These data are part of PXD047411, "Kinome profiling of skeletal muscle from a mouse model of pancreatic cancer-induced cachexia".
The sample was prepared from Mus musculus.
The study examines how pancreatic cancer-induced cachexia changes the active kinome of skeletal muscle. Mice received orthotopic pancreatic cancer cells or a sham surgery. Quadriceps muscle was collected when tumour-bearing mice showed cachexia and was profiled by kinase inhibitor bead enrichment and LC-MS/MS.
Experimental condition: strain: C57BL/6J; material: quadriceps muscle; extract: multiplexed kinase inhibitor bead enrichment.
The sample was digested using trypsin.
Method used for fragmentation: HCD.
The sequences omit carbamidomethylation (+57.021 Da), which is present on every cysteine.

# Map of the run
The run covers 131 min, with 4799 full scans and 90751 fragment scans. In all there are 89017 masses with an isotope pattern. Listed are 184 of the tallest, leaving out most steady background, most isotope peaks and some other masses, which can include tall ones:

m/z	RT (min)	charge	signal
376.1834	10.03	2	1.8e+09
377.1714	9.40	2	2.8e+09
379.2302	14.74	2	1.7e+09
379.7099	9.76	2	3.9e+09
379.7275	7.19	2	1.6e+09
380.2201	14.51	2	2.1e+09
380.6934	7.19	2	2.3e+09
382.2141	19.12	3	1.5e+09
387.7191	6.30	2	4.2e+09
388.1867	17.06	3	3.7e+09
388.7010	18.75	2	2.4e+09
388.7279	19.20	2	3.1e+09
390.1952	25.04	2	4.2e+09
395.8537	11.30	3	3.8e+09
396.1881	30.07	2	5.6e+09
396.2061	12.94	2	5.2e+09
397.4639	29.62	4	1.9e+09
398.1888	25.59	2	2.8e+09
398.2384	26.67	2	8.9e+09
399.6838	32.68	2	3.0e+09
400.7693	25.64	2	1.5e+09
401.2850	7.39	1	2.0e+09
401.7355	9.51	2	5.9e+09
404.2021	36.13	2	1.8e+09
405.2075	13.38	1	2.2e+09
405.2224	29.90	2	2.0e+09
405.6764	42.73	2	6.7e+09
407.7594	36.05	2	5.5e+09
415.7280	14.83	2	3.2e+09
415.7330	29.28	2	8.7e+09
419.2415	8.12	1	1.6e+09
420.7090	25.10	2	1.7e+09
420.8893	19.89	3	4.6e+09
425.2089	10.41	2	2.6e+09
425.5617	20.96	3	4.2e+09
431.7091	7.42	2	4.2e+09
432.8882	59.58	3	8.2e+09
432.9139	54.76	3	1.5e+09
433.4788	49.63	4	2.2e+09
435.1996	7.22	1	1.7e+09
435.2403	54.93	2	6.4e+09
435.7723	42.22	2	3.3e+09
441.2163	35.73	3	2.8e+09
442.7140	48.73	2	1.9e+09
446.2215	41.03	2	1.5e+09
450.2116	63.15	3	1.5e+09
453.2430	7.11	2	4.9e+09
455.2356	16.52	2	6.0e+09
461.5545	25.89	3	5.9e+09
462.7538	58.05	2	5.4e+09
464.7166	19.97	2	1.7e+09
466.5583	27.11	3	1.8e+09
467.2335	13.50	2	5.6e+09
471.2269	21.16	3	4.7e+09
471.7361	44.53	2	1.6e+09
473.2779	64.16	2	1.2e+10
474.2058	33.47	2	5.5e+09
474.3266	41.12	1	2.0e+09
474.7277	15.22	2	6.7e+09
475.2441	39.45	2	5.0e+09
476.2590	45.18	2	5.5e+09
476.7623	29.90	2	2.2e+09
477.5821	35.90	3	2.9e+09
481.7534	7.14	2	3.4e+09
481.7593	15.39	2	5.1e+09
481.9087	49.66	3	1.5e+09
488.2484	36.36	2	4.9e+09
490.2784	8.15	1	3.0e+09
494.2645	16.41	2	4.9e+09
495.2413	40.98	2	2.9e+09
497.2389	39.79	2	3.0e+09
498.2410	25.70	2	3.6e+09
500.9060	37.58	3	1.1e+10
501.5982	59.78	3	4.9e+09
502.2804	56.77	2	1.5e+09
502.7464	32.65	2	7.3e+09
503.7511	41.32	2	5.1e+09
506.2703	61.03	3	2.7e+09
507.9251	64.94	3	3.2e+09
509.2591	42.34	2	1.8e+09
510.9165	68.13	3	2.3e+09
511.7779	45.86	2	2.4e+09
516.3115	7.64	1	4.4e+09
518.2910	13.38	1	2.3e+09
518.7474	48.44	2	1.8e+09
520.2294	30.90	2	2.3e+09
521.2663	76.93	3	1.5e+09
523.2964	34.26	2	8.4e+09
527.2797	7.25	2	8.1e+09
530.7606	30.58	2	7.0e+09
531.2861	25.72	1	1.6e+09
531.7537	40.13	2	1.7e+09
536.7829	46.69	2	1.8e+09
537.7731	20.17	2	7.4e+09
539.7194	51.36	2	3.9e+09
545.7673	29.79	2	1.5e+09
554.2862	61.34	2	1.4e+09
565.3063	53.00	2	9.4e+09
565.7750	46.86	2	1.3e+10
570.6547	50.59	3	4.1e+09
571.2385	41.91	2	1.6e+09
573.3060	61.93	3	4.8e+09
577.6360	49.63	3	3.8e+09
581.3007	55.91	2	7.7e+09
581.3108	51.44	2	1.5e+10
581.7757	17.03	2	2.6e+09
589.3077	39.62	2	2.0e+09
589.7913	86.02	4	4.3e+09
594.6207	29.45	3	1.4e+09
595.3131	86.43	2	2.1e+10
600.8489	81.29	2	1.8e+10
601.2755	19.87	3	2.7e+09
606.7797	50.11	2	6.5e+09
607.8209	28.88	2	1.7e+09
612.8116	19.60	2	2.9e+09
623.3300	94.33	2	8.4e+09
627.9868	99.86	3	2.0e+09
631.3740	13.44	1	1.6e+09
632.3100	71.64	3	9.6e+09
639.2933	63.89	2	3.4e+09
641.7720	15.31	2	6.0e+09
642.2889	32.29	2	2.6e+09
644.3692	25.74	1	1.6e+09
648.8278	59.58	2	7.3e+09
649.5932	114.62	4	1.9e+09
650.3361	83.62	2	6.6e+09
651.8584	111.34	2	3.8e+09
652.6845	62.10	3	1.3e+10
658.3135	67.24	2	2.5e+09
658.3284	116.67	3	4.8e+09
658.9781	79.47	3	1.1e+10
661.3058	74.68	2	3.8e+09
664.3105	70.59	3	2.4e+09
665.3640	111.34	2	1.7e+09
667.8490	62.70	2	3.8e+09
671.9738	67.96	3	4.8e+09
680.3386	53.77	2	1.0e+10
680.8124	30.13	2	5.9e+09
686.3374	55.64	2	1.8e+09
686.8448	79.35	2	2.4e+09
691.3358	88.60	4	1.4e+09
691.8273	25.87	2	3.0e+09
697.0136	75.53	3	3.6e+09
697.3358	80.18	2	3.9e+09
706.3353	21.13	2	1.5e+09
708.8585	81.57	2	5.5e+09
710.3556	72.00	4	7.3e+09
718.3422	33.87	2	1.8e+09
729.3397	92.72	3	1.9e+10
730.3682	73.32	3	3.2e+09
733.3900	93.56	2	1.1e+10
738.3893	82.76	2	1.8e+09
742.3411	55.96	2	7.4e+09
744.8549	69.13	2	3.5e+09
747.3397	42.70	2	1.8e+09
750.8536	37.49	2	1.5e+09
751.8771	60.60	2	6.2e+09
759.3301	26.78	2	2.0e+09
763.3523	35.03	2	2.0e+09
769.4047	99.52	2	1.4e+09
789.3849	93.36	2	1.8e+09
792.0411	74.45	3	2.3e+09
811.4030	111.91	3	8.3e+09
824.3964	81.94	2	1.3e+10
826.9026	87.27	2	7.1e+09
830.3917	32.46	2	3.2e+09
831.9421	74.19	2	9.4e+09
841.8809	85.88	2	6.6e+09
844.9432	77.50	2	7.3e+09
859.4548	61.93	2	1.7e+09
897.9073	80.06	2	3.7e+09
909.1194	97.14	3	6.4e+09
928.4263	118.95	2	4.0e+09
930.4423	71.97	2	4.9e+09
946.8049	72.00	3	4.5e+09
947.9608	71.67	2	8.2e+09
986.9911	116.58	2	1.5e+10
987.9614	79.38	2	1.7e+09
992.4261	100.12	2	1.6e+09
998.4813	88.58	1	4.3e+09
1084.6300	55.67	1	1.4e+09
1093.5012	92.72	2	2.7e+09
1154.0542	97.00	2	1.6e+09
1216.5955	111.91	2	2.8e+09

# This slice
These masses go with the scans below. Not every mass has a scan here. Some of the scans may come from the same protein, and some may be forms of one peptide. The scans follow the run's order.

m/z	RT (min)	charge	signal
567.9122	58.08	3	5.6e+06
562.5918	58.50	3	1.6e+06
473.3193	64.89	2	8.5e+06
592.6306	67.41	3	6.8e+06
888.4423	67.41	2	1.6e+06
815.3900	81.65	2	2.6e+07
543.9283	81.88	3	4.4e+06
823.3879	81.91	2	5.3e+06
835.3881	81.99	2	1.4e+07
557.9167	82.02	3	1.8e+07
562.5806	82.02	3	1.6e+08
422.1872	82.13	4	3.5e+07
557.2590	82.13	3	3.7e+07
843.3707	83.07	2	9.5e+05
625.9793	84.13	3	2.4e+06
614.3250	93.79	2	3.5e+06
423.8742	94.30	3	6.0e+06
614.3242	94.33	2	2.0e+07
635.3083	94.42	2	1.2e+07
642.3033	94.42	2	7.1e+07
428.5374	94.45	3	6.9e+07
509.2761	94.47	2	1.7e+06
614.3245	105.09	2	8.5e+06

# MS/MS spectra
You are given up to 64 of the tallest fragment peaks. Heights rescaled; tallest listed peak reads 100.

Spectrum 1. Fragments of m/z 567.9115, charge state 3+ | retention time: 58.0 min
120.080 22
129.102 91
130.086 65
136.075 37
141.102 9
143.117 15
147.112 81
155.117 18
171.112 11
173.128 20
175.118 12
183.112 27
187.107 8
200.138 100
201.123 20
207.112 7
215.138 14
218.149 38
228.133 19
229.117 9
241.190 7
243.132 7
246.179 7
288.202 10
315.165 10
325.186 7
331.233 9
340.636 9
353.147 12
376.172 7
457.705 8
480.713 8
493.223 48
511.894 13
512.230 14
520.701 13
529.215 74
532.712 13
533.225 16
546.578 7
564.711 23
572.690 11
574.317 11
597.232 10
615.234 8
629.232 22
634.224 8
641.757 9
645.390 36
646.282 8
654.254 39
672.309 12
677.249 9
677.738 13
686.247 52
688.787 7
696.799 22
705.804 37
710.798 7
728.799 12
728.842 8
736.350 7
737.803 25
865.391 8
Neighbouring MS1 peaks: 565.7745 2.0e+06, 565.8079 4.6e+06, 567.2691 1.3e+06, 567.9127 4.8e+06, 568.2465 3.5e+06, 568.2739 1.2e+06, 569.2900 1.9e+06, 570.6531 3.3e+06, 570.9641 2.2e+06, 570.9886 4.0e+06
Fragment ions:
y1 147.11
y2 218.15
y3 331.23
y5 574.32
y13^2+ 737.80
b2 228.13
y1-H2O 129.10
y1-NH3 130.09
y2-NH3 201.12
y13-CH4SO^2+ 705.80
y13-H2O^2+ 728.80
a2 200.14
precursor-CH4SO^3+ 546.58
Candidate: NLTEEM[Oxidation]AGLDENIAK and a calcium ion in place of two protons (+37.947 Da), position not fixed by the fragments, probability 0.40; alternatively something unlisted, probability 0.60
Protein: Myosin-4 (Myh4, Q5SX39) (or a close relative), if the peptide is right

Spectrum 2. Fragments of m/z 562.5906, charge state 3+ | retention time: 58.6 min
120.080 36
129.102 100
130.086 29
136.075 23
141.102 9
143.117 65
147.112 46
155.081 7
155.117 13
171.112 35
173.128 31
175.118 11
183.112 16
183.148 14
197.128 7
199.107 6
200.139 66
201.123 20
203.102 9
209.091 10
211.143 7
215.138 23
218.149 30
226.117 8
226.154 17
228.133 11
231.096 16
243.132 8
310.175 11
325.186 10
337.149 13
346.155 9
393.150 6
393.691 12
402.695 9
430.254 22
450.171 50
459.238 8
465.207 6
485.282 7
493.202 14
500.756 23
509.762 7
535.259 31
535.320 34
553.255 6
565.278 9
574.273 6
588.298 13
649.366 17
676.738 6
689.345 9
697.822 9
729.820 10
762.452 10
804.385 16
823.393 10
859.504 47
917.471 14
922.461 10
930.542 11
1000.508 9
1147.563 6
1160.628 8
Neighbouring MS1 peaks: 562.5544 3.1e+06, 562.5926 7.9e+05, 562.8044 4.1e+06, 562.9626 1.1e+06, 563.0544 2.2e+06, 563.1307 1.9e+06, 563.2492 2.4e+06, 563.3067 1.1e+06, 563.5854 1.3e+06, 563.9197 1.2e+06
Fragment ions:
y1 147.11
y2 218.15
y6 689.35
y13^2+ 729.82
b2 228.13
y1-H2O 129.10
y1-NH3 130.09
y2-NH3 201.12
y13-CH4SO^2+ 697.82
a2 200.14
Candidate: NLTEEM[Oxidation]AGLDENIAK + a sodium ion in place of a proton (+21.982 Da) (site open), probability 0.40; alternatively something unlisted, probability 0.60
Protein: Myosin-4 (Myh4, Q5SX39) (or a close relative), if the peptide is right

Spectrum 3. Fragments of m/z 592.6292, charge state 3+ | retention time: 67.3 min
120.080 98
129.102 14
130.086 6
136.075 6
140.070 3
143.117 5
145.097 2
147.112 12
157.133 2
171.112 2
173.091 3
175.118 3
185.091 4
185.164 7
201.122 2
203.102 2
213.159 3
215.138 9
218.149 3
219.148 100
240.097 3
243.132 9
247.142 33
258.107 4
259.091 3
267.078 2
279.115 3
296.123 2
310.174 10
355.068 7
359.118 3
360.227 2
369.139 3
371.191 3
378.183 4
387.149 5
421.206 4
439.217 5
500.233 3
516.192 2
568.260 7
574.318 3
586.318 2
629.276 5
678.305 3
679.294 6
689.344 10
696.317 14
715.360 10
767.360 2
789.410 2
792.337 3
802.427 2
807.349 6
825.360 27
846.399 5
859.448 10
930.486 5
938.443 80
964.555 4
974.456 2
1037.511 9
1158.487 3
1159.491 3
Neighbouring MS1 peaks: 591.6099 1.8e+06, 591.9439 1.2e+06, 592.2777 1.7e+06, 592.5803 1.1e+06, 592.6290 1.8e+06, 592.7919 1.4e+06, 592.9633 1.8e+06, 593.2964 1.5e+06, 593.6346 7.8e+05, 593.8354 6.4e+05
Fragment ions:
y1 147.11
y2 218.15
y5 574.32
y6 689.34
y7 802.43
y8 859.45
y9 930.49
b5 586.32
b6 715.36
b7 846.40
b9 974.46
y1-H2O 129.10
y1-NH3 130.09
y2-NH3 201.12
Candidate: KNLTEEMAGLDENIAK, probability 0.90
Protein: Myosin-4 (Myh4, Q5SX39) (or a close relative)

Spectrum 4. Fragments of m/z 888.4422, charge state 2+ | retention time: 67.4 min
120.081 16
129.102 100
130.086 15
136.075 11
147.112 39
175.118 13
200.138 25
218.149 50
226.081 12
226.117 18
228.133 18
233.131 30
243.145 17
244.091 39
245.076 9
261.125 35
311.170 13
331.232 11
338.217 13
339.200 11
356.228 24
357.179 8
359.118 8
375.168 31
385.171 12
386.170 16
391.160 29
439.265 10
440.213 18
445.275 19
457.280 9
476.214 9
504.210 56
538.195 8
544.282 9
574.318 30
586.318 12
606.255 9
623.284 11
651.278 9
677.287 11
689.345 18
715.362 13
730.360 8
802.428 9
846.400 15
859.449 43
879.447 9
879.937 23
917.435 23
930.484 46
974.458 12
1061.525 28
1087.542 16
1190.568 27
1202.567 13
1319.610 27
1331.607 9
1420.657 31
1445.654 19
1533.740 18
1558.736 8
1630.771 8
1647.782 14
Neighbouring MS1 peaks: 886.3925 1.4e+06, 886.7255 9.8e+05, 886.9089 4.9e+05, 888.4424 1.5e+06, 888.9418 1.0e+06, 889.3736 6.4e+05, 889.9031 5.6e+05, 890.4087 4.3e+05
Same neutral mass as scan 3, at another charge and at about the same time. Recurring here: scan 3's b9, y1, y2, y5, y6, y7, y8 and y9.
Fragment ions:
y1 147.11
y2 218.15
y3 331.23
y4 445.28
y5 574.32
y6 689.35
y7 802.43
y8 859.45
y9 930.48
y10 1061.53
y11 1190.57
y12 1319.61
y13 1420.66
y14 1533.74
y15 1647.78
b2 243.15
b3 356.23
b4 457.28
b5 586.32
b6 715.36
b7 846.40
b8 917.44
b9 974.46
b10 1087.54
b11 1202.57
b12 1331.61
b13 1445.65
b14 1558.74
y1-H2O 129.10
y1-NH3 130.09
y2-H2O 200.14
y15-NH3 1630.77
b2-NH3 226.12
b3-H2O 338.22
b3-NH3 339.20
b4-H2O 439.27
precursor-NH3^2+ 879.94
internal EN-H2O 226.08
internal NL 228.13
internal EN 244.09
internal DE 245.08
internal DEN 359.12
Candidate: KNLTEEMAGLDENIAK, probability 0.99
Protein: Myosin-4 (Myh4, Q5SX39) (or a close relative)

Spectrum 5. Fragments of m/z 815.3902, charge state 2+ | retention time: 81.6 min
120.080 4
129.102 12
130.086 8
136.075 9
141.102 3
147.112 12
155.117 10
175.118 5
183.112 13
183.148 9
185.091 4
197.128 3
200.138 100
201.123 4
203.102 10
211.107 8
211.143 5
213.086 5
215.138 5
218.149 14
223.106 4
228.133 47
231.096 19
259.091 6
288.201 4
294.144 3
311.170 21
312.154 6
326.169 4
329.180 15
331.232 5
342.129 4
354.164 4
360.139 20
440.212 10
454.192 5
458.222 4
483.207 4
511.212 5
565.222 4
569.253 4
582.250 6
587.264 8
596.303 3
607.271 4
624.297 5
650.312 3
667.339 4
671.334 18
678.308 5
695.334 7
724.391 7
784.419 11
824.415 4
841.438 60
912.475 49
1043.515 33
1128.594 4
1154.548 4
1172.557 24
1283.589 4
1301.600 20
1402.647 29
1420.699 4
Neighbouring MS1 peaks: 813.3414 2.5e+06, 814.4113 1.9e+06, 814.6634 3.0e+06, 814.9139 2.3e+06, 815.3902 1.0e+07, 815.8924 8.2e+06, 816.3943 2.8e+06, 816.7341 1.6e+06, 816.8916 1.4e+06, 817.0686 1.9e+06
Relative to scan 4, the neutral mass is about 146.10 Da lighter. The peaks in common include that scan's y1, y2 and y3.
Fragment ions:
y1 147.11
y2 218.15
y3 331.23
y6 671.33
y7 784.42
y8 841.44
y9 912.48
y10 1043.52
y11 1172.56
y12 1301.60
y13 1402.65
b2 228.13
b3 329.18
b4 458.22
b5 587.26
y1-H2O 129.10
y1-NH3 130.09
y2-NH3 201.12
y8-NH3 824.42
y11-H2O 1154.55
y12-H2O 1283.59
b2-NH3 211.11
b3-H2O 311.17
b3-NH3 312.15
b4-H2O 440.21
b5-H2O 569.25
a2 200.14
internal LT-H2O 197.13
internal TE-CO 203.10
internal TE-H2O 213.09
internal LT 215.14
internal TE 231.10
internal EE 259.09
internal TEE-H2O 342.13
internal TEE 360.14
internal LD[Dehydrated]EN 454.19
Candidate: NLTEEMAGLD[Dehydrated]ENIAK, probability 0.70; alternatively NLTEEMAGLDE[Dehydrated]NIAK, probability 0.20
Localization is not certain.
Protein: Myosin-4 (Myh4, Q5SX39) (or a close relative)

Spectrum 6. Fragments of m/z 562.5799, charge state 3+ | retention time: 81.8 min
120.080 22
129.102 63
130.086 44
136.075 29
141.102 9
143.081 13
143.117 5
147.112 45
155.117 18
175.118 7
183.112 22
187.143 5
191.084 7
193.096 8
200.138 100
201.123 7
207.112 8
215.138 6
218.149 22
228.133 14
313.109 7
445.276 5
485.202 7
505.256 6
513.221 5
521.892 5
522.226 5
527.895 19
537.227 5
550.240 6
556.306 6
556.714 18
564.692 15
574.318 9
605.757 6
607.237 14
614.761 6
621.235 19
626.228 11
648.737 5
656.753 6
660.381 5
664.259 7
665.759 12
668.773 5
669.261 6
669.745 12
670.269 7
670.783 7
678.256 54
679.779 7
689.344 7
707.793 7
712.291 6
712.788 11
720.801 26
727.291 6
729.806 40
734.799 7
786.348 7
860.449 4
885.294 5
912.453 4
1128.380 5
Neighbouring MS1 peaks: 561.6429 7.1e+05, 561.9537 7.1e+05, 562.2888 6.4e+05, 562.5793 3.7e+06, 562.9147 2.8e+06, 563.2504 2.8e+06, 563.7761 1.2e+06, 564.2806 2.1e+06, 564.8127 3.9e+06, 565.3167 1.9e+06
Relative to scan 3, this peptide measures about 90.15 Da lighter. Shared peaks include scan 3's y1, y2, y5 and y6.
Fragment ions:
y1 147.11
y2 218.15
y4 445.28
y5 574.32
y6 689.34
y11^2+ 614.76
y13^2+ 729.81
y14^2+ 786.35
b2 228.13
y1-H2O 129.10
y1-NH3 130.09
y2-NH3 201.12
y5-H2O 556.31
y11-H2O^2+ 605.76
y13-H2O^2+ 720.80
a2 200.14
internal LT-CO 187.14
internal LT 215.14
Candidate: NLTEEMAGLDENIAK, carrying a calcium ion in place of two protons (+37.947 Da) at an undetermined site, probability 0.90
Protein: Myosin-4 (Myh4, Q5SX39) (or a close relative)

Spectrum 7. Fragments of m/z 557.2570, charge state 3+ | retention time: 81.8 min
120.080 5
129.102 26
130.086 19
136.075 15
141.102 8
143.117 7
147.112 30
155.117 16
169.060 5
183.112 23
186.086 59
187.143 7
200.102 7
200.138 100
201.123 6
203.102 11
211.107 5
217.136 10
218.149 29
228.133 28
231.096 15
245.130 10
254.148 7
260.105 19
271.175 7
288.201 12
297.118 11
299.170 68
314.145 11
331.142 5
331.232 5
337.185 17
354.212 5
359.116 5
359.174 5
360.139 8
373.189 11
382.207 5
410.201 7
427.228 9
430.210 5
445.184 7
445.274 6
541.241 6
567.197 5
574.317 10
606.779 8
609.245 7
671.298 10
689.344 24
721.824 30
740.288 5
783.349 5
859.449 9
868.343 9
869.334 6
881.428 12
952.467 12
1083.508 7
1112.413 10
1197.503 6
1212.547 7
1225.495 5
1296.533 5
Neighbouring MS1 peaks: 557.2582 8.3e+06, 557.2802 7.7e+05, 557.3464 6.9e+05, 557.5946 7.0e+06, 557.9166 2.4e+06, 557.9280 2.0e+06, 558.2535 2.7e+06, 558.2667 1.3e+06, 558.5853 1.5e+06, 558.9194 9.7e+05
Fragment ions: none
Candidate: none found

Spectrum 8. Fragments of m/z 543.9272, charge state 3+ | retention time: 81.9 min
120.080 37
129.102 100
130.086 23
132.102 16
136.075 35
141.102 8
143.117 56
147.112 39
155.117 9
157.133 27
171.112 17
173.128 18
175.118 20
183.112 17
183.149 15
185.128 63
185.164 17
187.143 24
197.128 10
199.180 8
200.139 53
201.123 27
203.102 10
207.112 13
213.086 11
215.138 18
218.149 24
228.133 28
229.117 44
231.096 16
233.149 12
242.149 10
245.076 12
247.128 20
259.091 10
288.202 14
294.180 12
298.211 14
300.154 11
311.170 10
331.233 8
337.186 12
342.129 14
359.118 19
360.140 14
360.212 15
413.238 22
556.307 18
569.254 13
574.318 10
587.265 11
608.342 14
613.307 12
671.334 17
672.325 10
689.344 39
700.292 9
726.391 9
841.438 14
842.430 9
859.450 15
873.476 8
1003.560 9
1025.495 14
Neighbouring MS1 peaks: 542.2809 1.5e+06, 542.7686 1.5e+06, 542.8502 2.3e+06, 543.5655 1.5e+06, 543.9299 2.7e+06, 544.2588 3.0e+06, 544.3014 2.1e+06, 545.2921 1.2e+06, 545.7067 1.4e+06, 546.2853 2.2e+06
Fragment ions:
y1 147.11
y2 218.15
y3 331.23
y5 574.32
y6 689.34
y8 859.45
b2 228.13
b3 311.17
b5 569.25
b6 700.29
y1-H2O 129.10
y1-NH3 130.09
y2-NH3 201.12
y5-H2O 556.31
y6-H2O 671.33
y8-H2O 841.44
y8-NH3 842.43
a2 200.14
internal AGL 242.15
internal T[Dehydrated]EE 342.13
internal DEN 359.12
Candidate: NLT[Dehydrated]EEMAGLDENIAK, probability 0.50; alternatively NLTEE[Dehydrated]MAGLDENIAK, probability 0.20; alternatively NLTE[Dehydrated]EMAGLDENIAK, probability 0.15; alternatively something unlisted, probability 0.15
Localization is not certain.
Protein: Myosin-4 (Myh4, Q5SX39) (or a close relative)

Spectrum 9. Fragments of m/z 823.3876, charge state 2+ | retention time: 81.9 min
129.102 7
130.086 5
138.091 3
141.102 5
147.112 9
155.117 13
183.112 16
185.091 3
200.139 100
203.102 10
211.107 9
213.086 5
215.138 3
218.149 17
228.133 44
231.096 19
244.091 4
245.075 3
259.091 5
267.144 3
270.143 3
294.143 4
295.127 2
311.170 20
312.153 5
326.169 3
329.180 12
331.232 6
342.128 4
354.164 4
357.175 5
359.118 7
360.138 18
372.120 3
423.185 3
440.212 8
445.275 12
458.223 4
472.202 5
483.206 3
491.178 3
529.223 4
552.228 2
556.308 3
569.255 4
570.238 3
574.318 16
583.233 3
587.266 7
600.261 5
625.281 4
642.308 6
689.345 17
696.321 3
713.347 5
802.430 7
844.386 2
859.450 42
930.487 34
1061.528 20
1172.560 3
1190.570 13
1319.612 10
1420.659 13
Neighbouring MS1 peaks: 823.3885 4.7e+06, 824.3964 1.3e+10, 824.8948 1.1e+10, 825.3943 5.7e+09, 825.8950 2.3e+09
Fragment ions: none
Candidate: unidentified

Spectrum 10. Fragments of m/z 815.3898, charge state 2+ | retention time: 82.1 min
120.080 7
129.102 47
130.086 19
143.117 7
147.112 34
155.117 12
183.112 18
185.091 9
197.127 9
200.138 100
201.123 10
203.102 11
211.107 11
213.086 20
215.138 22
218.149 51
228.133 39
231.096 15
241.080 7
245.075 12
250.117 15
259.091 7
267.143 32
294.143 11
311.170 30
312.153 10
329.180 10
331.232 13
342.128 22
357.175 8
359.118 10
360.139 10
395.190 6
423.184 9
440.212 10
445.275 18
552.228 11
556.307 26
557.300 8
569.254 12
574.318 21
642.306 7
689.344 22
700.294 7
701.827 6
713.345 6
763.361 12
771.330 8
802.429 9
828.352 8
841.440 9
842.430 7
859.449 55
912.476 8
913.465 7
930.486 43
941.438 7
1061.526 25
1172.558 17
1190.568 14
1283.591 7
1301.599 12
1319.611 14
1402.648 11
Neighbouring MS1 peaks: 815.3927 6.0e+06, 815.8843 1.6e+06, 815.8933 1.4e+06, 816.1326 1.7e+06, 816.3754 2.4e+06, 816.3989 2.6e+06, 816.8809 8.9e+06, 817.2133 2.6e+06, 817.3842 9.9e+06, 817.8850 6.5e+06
Compared with scan 6, this peptide measures about 55.95 Da lighter. Recurring here: that scan's b2, y1, y2, y4, y5 and y6. Shifted by that mass, divided by the ion's charge: scan 6's y13^2+ to 701.83.
Fragment ions:
y1 147.11
y2 218.15
y3 331.23
y4 445.28
y5 574.32
y6 689.34
y7 802.43
y8 859.45
y9 930.49
y10 1061.53
y11 1190.57
y12 1301.60
y13 1402.65
y13^2+ 701.83
b2 228.13
b3 329.18
b4 440.21
b5 569.25
b6 700.29
b7 771.33
b8 828.35
b9 941.44
y1-H2O 129.10
y1-NH3 130.09
y2-NH3 201.12
y5-H2O 556.31
y8-H2O 841.44
y8-NH3 842.43
y9-H2O 912.48
y9-NH3 913.47
y11-H2O 1172.56
y12-H2O 1283.59
b2-NH3 211.11
b3-H2O 311.17
b3-NH3 312.15
b4-NH3 423.18
b5-NH3 552.23
a2 200.14
internal TE[Dehydrated]-CO 185.09
internal LT-H2O 197.13
internal TE[Dehydrated] 213.09
internal LT 215.14
internal E[Dehydrated]E 241.08
internal DE 245.08
internal TE[Dehydrated]E 342.13
internal ENI 357.18
internal DEN 359.12
Candidate: NLTE[Dehydrated]EMAGLDENIAK, probability 0.75; alternatively NLT[Dehydrated]EEMAGLDENIAK, probability 0.15
Localization is not certain.
Protein: Myosin-4 (Myh4, Q5SX39) (or a close relative)

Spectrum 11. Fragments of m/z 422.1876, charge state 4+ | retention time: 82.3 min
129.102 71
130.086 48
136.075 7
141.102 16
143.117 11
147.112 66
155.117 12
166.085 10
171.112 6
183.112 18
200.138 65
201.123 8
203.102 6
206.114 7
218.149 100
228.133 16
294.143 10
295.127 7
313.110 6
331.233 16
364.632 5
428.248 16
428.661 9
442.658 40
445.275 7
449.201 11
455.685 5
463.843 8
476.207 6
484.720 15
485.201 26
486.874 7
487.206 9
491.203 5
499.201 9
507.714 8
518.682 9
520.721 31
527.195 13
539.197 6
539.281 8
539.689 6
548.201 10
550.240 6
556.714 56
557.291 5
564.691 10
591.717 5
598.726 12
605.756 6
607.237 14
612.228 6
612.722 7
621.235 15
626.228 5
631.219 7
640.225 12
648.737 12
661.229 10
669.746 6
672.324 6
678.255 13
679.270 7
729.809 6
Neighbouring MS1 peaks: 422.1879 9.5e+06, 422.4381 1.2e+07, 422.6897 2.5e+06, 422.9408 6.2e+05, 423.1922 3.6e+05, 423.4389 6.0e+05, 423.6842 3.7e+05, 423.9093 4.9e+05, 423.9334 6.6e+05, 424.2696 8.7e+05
The same neutral mass and time as scan 6, whose b2, y2, y4 and y13^2+ are here too. So it is probably the same peptide, though this scan can't settle it alone.
Fragment ions: none
Candidate: unassigned

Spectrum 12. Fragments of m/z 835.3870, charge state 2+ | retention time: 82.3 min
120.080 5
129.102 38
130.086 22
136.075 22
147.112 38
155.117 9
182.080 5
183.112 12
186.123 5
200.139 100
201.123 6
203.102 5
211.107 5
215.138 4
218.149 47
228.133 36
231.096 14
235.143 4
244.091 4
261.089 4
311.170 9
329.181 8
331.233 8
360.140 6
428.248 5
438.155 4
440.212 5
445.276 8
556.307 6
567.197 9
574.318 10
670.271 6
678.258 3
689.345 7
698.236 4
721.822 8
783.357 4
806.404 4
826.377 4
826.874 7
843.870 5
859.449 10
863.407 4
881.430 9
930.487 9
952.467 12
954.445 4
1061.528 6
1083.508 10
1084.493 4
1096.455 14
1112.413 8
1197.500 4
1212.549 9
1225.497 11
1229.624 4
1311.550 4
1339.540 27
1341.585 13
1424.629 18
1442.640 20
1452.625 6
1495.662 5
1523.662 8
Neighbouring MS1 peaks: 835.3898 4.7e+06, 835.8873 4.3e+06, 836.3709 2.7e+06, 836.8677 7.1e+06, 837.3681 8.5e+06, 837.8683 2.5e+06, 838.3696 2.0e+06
Relative to scan 6, this peptide measures about 15.96 Da lighter. The peaks in common include that scan's b2, y1, y2, y4, y5 and y6. Moved by the same mass, divided by the ion's charge: scan 6's y13^2+ to 721.82.
Fragment ions:
y1 147.11
y2 218.15
y3 331.23
y4 445.28
y5 574.32
y6 689.35
y8 859.45
y9 930.49
y10 1061.53
y11 1212.55
y12 1341.59
y13 1442.64
y13^2+ 721.82
b2 228.13
b3 329.18
b10 1096.46
b11 1225.50
b12 1339.54
b13 1452.63
b14 1523.66
y1-H2O 129.10
y1-NH3 130.09
y2-NH3 201.12
y4-NH3 428.25
y5-H2O 556.31
y13-H2O 1424.63
b2-NH3 211.11
b3-H2O 311.17
b4-H2O 440.21
a2 200.14
a11 1197.50
a12 1311.55
a14 1495.66
precursor-H2O^2+ 826.38
precursor-NH3^2+ 826.87
internal TE-CO 203.10
internal LT 215.14
internal TE 231.10
internal EN 244.09
Candidate: NLTEEMAGLDENIAK + a sodium ion in place of a proton (+21.982 Da) (site open), probability 0.90
Protein: Myosin-4 (Myh4, Q5SX39) (or a close relative)

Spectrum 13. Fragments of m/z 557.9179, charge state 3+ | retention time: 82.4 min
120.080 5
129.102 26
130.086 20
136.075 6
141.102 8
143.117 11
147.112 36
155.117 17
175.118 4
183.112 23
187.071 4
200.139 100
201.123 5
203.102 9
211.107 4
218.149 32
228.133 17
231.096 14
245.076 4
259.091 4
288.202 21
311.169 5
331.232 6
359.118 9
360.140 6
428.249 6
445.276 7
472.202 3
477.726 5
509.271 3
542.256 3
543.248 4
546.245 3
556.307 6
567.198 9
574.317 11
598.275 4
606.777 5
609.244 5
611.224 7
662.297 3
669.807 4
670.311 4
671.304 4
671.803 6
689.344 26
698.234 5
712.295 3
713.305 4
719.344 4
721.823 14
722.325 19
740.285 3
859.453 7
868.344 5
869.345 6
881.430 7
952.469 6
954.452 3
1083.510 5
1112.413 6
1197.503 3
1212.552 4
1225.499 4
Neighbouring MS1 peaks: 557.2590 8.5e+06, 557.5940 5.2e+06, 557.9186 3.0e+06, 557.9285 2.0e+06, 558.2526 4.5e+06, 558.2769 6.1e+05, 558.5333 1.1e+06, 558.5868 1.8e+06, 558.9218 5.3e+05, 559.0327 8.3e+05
Fragment ions: none
Candidate: no confident match

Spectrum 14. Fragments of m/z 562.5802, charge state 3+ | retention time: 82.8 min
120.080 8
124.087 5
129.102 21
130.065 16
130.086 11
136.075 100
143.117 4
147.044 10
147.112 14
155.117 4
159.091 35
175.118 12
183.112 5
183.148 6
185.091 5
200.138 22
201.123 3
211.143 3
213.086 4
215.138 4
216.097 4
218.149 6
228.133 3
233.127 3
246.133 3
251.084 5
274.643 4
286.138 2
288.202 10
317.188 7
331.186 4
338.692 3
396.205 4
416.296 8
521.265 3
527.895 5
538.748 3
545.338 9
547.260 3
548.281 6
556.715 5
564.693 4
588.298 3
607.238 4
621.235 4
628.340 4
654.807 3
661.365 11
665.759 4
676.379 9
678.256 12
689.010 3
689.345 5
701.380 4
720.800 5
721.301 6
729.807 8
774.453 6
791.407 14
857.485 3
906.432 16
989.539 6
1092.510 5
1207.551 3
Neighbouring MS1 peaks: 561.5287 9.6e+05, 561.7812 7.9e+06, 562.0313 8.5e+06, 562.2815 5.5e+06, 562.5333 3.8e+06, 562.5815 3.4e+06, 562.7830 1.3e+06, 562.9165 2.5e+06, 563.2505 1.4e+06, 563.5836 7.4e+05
Fragment ions:
y1 147.11
y2 218.15
y13^2+ 729.81
b2 228.13
y1-H2O 129.10
y1-NH3 130.09
y2-NH3 201.12
y13-H2O^2+ 720.80
y13-NH3^2+ 721.30
a2 200.14
Candidate: NLTEEMAGLDENIAK with a calcium ion in place of two protons (+37.947 Da) (unlocalised), probability 0.40; alternatively something unlisted, probability 0.60
Protein: Myosin-4 (Myh4, Q5SX39) (or a close relative), if the peptide is right

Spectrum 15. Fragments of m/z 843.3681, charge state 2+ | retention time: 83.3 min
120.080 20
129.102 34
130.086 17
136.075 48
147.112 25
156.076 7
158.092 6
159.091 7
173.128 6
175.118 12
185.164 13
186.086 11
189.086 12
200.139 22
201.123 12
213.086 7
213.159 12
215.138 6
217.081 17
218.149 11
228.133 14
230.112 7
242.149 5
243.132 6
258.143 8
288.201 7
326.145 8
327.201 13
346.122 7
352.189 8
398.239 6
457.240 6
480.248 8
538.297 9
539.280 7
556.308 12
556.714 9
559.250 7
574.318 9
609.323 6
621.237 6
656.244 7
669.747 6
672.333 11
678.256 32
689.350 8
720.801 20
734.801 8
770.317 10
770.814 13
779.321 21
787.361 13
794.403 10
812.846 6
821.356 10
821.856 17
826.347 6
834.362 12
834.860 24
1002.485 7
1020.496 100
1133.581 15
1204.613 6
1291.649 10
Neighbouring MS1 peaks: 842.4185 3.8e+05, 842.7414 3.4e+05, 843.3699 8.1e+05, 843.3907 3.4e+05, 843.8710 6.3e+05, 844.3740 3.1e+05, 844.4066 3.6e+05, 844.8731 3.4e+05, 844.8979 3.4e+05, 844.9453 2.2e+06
Fragment ions:
y1 147.11
y2 218.15
y5 574.32
y6 689.35
b2 228.13
y1-H2O 129.10
y1-NH3 130.09
y2-NH3 201.12
y5-H2O 556.31
y13-H2O^2+ 720.80
a2 200.14
precursor-H2O^2+ 834.36
precursor-NH3^2+ 834.86
internal AGL 242.15
Candidate: NLTEEMAGLDENIAK, carrying a calcium ion in place of two protons (+37.947 Da) at an undetermined site, probability 0.40; alternatively something unlisted, probability 0.60
Protein: Myosin-4 (Myh4, Q5SX39) (or a close relative), if the peptide is right

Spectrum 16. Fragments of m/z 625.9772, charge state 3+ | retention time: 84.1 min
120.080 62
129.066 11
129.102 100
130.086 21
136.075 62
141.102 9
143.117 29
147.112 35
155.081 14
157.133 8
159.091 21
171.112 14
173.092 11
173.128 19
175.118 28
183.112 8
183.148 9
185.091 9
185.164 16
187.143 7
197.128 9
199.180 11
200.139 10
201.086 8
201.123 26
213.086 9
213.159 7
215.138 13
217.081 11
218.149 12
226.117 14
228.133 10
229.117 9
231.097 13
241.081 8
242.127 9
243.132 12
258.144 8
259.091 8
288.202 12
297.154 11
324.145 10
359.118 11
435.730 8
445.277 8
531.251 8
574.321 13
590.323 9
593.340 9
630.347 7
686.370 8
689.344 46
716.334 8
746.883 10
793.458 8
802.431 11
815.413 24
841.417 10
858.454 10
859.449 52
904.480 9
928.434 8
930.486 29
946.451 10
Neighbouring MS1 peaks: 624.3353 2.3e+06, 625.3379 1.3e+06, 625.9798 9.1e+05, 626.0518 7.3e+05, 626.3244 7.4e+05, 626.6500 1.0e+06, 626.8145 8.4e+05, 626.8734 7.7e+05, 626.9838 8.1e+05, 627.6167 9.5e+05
Compared with scan 4, this peptide measures about 100.04 Da heavier. Shared peaks include that scan's y1, y2, y4, y5, y6, y7, y8 and y9. Moved by the same mass: scan 4's b5 to 686.37 (b6 here), b6 to 815.41 (b7 here), b7 to 946.45 (b8 here).
Fragment ions:
y1 147.11
y2 218.15
y4 445.28
y5 574.32
y6 689.34
y7 802.43
y8 859.45
y9 930.49
b6 686.37
b7 815.41
b8 946.45
b13^2+ 716.33
y1-H2O 129.10
y1-NH3 130.09
y2-H2O 200.14
y2-NH3 201.12
b8-H2O 928.43
internal DEN 359.12
Candidate: VKN[Deamidated]LTEEMAGLDENIAK, probability 0.95
Protein: Myosin-4 (Myh4, Q5SX39) (or a close relative)

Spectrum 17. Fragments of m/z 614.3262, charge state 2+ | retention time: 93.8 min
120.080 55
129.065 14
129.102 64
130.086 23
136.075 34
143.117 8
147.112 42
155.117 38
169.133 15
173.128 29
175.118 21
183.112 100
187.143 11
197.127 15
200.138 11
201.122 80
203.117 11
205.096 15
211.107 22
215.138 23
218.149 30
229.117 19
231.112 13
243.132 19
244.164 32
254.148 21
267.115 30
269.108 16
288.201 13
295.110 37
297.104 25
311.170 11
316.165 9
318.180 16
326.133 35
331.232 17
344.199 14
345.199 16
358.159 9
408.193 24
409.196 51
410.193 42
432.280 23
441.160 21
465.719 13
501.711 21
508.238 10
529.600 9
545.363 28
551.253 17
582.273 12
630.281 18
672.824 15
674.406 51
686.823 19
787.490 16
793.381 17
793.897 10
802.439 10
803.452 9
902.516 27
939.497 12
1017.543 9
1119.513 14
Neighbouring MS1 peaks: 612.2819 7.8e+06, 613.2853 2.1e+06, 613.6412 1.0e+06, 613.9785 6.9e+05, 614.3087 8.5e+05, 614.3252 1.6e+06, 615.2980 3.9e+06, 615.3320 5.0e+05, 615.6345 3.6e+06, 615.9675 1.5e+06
Fragment ions:
y1 147.11
y2 218.15
y3 331.23
y4 432.28
y5 545.36
y6 674.41
y7 787.49
y8 902.52
y9 1017.54
b2 211.11
b3 326.13
b4 441.16
y1-H2O 129.10
y1-NH3 130.09
y2-H2O 200.14
y2-NH3 201.12
a2 183.11
internal DLE 358.16
Candidate: D[Dehydrated]IDDLELTLAK, probability 0.85; alternatively something unlisted, probability 0.15
Protein: Myosin-4 (Myh4, Q5SX39) (or a close relative)

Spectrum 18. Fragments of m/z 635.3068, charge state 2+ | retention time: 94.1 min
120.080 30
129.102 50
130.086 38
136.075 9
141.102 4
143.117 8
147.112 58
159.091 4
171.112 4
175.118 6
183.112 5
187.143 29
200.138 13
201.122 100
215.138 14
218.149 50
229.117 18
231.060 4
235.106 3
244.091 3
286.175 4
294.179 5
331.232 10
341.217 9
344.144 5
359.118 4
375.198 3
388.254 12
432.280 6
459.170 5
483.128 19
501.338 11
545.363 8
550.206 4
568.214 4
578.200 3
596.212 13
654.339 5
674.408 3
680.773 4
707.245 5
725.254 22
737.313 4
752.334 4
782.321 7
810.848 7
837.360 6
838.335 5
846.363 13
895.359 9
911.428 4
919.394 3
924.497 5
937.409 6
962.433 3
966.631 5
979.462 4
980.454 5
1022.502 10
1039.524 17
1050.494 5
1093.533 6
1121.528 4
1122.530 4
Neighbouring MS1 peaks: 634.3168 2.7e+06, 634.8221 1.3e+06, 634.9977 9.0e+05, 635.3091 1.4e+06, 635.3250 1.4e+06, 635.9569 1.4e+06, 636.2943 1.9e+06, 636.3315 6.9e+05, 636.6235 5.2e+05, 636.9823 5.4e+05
Against scan 17, this peptide measures about 41.96 Da heavier. Recurring here: scan 17's y1, y2, y3, y4, y5 and y6. Shifted by that mass: scan 17's b4 to 483.13.
Fragment ions:
y1 147.11
y2 218.15
y3 331.23
y4 432.28
y5 545.36
y6 674.41
b2 229.12
b3 344.14
b4 483.13
b5 596.21
b6 725.25
b7 838.34
y1-H2O 129.10
y1-NH3 130.09
y2-H2O 200.14
b5-H2O 578.20
b6-H2O 707.25
a2 201.12
a5 568.21
internal LT-CO 187.14
internal LT 215.14
internal TLA 286.18
Candidate: DIDDLELTLAK and an aluminium ion in place of three protons (+23.958 Da), position not fixed by the fragments, probability 0.90
Protein: Myosin-4 (Myh4, Q5SX39) (or a close relative)

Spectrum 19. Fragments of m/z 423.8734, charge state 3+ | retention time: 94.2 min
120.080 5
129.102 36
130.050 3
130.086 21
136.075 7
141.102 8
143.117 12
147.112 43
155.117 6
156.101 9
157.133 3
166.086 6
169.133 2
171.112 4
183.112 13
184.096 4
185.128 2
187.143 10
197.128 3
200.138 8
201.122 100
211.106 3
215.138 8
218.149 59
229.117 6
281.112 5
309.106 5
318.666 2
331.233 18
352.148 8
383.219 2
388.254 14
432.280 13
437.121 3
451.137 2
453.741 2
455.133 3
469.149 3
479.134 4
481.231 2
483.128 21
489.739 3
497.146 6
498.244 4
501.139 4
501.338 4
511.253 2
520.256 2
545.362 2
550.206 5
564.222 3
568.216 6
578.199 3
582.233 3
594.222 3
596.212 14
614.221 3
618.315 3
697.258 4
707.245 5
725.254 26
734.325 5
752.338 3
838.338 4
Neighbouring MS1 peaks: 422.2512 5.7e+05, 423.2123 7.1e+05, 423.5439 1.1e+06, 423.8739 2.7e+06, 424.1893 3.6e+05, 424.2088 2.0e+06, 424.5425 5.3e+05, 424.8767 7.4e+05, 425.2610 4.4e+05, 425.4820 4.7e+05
Same neutral mass as scan 18, at another charge and at about the same time. The peaks in common include scan 18's b5, b6, b7, y1, y2, y3, y4 and y5.
Fragment ions:
y1 147.11
y2 218.15
y3 331.23
y4 432.28
y5 545.36
b2 229.12
b4 483.13
b5 596.21
b6 725.25
b7 838.34
y1-H2O 129.10
y1-NH3 130.09
y2-H2O 200.14
b2-H2O 211.11
b5-H2O 578.20
b6-H2O 707.25
a2 201.12
a4 455.13
a5 568.22
a6 697.26
internal LA-CO 157.13
internal LA 185.13
internal LT-CO 187.14
internal LT-H2O 197.13
internal LT 215.14
internal DD[Cation:Al]LE 497.15
Candidate: DIDDLELTLAK plus an aluminium ion in place of three protons (+23.958 Da), site not determined, probability 0.90
Protein: Myosin-4 (Myh4, Q5SX39) (or a close relative)

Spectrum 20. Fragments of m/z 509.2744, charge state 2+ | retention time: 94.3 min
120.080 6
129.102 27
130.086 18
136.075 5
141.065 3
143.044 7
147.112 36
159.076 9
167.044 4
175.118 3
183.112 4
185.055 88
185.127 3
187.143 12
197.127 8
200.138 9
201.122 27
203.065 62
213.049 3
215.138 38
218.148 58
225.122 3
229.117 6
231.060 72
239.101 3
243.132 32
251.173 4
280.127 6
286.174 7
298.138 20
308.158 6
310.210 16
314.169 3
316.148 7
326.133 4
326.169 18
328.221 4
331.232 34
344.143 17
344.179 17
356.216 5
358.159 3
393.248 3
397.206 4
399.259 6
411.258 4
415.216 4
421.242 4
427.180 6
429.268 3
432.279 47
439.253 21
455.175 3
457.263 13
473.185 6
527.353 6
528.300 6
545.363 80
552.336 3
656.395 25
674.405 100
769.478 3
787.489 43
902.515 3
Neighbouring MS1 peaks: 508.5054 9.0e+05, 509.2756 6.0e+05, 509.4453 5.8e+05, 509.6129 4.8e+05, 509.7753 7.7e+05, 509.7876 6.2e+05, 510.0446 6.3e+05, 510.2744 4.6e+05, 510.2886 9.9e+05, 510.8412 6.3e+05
Against scan 17, the neutral mass is about 210.10 Da lighter. The peaks in common include scan 17's y1, y2, y3, y4, y5, y6, y7 and y8. Shifted by that mass: scan 17's b4 to 231.06 (b2 here).
Fragment ions:
y1 147.11
y2 218.15
y3 331.23
y4 432.28
y5 545.36
y6 674.41
y7 787.49
y8 902.52
b2 231.06
b3 344.14
b4 473.19
y1-H2O 129.10
y1-NH3 130.09
y2-H2O 200.14
y2-NH3 201.12
y5-H2O 527.35
y6-H2O 656.40
y7-H2O 769.48
b2-H2O 213.05
b3-H2O 326.13
b4-H2O 455.18
a2 203.07
a3 316.15
internal LA 185.13
internal LT-CO 187.14
internal LT-H2O 197.13
internal LT 215.14
internal LE-H2O 225.12
internal DL 229.12
internal LE 243.13
internal TLA 286.17
internal LTL-H2O 310.21
internal ELT-H2O 326.17
internal LTL 328.22
internal ELT 344.18
internal LEL 356.22
internal DLE 358.16
internal LTLA 399.26
internal LELT 457.26
Candidate: DDLELTLAK, probability 0.99
Protein: Myosin-4 (Myh4, Q5SX39) (or a close relative)

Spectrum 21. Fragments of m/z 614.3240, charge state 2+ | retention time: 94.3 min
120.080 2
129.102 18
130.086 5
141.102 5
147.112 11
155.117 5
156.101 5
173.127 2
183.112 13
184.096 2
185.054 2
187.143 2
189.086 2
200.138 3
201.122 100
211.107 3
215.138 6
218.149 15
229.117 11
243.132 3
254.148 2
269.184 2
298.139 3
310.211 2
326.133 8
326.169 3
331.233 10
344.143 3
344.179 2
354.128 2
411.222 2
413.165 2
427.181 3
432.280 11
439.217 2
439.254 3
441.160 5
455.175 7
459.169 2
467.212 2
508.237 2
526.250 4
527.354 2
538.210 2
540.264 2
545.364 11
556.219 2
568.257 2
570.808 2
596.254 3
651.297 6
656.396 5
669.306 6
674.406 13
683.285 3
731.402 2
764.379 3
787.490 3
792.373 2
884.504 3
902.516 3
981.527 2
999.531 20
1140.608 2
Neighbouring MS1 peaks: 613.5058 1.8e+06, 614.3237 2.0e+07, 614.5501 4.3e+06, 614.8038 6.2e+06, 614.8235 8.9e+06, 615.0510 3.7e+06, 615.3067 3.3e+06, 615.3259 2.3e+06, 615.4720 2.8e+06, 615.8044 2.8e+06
Same precursor as scan 17. A modification may sit on another residue here, which would move the fragments between the two sites. The peaks in common include that scan's y1, y2, y3, y4, y5, y6, y7 and y8.
Fragment ions:
y1 147.11
y2 218.15
y3 331.23
y4 432.28
y5 545.36
y6 674.41
y7 787.49
y8 902.52
y9 999.53
b2 229.12
b3 326.13
b4 441.16
b6 683.29
y1-H2O 129.10
y1-NH3 130.09
y2-H2O 200.14
y5-H2O 527.35
y6-H2O 656.40
y8-H2O 884.50
y9-H2O 981.53
b2-H2O 211.11
a2 201.12
a3 298.14
a4 413.17
internal LT-CO 187.14
internal LT 215.14
internal LE 243.13
internal ELT-H2O 326.17
internal ELT 344.18
internal ID[Dehydrated]DL 439.22
internal D[Dehydrated]DLE 455.18
Candidate: DID[Dehydrated]DLELTLAK, probability 0.50; alternatively DIDD[Dehydrated]LELTLAK, probability 0.40
Localization is not certain.
Protein: Myosin-4 (Myh4, Q5SX39) (or a close relative)

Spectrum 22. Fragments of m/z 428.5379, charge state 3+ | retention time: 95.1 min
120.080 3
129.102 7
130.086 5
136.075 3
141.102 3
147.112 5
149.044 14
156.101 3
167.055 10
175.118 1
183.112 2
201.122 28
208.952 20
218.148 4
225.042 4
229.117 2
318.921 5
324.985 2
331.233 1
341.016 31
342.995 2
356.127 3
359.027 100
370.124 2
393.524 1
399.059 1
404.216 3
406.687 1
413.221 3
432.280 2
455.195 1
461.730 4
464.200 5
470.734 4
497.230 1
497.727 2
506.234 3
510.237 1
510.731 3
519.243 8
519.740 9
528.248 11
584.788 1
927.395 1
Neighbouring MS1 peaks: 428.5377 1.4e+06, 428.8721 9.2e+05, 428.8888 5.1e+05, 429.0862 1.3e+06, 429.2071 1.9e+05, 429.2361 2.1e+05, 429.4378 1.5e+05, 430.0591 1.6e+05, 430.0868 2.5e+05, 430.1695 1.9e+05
Compared with scan 18, the neutral mass is about 13.99 Da heavier. The peaks in common include scan 18's b2, y1, y2, y3 and y4.
Fragment ions:
y1 147.11
y2 218.15
y3 331.23
y4 432.28
y7^2+ 413.22
y8^2+ 470.73
y9^2+ 528.25
y10^2+ 584.79
b2 229.12
y1-H2O 129.10
y1-NH3 130.09
y7-H2O^2+ 404.22
y8-H2O^2+ 461.73
y9-H2O^2+ 519.24
y9-NH3^2+ 519.74
a2 201.12
Candidate: DIDDLELTLAK and a calcium ion in place of two protons (+37.947 Da), position not fixed by the fragments, probability 0.90
Protein: Myosin-4 (Myh4, Q5SX39) (or a close relative)

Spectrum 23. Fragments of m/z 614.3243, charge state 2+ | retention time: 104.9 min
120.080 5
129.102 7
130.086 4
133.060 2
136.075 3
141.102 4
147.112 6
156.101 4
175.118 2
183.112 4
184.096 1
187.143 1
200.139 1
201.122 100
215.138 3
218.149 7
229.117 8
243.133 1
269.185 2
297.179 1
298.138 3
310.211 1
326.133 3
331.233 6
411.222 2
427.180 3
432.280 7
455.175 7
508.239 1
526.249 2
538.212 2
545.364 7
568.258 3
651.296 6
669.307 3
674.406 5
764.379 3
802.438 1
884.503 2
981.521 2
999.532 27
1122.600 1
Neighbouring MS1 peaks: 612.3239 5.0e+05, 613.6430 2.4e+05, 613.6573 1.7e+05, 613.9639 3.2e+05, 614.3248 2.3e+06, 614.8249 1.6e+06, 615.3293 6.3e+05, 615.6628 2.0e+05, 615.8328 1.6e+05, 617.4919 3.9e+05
The same precursor as scan 17, but 11 min later. A modification may sit on another residue here, which would move the fragments between the two sites. Recurring here: scan 17's y1, y2, y3, y4, y5 and y6.
Fragment ions:
y1 147.11
y2 218.15
y3 331.23
y4 432.28
y5 545.36
y6 674.41
y8 884.50
y9 999.53
b2 229.12
y1-H2O 129.10
y1-NH3 130.09
y2-H2O 200.14
y9-H2O 981.52
b3-H2O 326.13
a2 201.12
internal LT-CO 187.14
internal LT 215.14
internal LE 243.13
internal DD[Dehydrated]LE 455.18
Candidate: DIDD[Dehydrated]LELTLAK, probability 0.55; alternatively DID[Dehydrated]DLELTLAK, probability 0.30
Localization is not certain.
Protein: Myosin-4 (Myh4, Q5SX39) (or a close relative)

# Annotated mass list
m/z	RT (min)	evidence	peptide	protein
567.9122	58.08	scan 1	NLTEEM[Oxidation]AGLDENIAK + a calcium ion in place of two protons (+37.947 Da) (site open) (only a guess)	Myh4 (or a close relative), if the peptide is right
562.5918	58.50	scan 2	NLTEEM[Oxidation]AGLDENIAK plus a sodium ion in place of a proton (+21.982 Da), site not determined (only a guess)	Myh4 (or a close relative), if the peptide is right
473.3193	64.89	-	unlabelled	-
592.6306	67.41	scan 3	KNLTEEMAGLDENIAK	Myh4 (or a close relative)
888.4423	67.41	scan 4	KNLTEEMAGLDENIAK	Myh4 (or a close relative)
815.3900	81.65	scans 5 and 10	NLTE[Dehydrated]EMAGLDENIAK (site uncertain)	Myh4 (or a close relative)
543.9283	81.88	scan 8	NLT[Dehydrated]EEMAGLDENIAK (site uncertain)	Myh4 (or a close relative)
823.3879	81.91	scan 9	unlabelled	-
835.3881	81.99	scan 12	NLTEEMAGLDENIAK with a sodium ion in place of a proton (+21.982 Da) (unlocalised)	Myh4 (or a close relative)
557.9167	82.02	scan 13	unlabelled	-
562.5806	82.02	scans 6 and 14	NLTEEMAGLDENIAK plus a calcium ion in place of two protons (+37.947 Da), site not determined	Myh4 (or a close relative)
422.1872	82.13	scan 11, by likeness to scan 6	NLTEEMAGLDENIAK plus a calcium ion in place of two protons (+37.947 Da), site not determined	Myh4 (or a close relative)
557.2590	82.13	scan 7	unlabelled	-
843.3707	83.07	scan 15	NLTEEMAGLDENIAK and a calcium ion in place of two protons (+37.947 Da), position not fixed by the fragments (only a guess)	Myh4 (or a close relative), if the peptide is right
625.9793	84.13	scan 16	VKN[Deamidated]LTEEMAGLDENIAK	Myh4 (or a close relative)
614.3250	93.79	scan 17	D[Dehydrated]IDDLELTLAK	Myh4 (or a close relative)
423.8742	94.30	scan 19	DIDDLELTLAK with an aluminium ion in place of three protons (+23.958 Da); the site is not settled	Myh4 (or a close relative)
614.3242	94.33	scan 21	DID[Dehydrated]DLELTLAK (site uncertain)	Myh4 (or a close relative)
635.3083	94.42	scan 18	DIDDLELTLAK and an aluminium ion in place of three protons (+23.958 Da), position not fixed by the fragments	Myh4 (or a close relative)
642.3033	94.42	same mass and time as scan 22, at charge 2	DIDDLELTLAK with a calcium ion in place of two protons (+37.947 Da) (unlocalised)	Myh4 (or a close relative)
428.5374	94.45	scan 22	DIDDLELTLAK with a calcium ion in place of two protons (+37.947 Da) (unlocalised)	Myh4 (or a close relative)
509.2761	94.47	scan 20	DDLELTLAK	Myh4 (or a close relative)
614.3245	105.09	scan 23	DIDD[Dehydrated]LELTLAK (site uncertain)	Myh4 (or a close relative)

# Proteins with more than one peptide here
- Scans 3, 4, 5, 6, 8, 10, 12, 16, 17, 18, 19, 20, 21, 22 and 23: 5 peptides of Myosin-4 (Myh4, Q5SX39). These scans cover residues 957-967 and 979-995 of its 1939 residues. Each could also come from a close relative. Scans 1, 2, 14 and 15 may belong here too.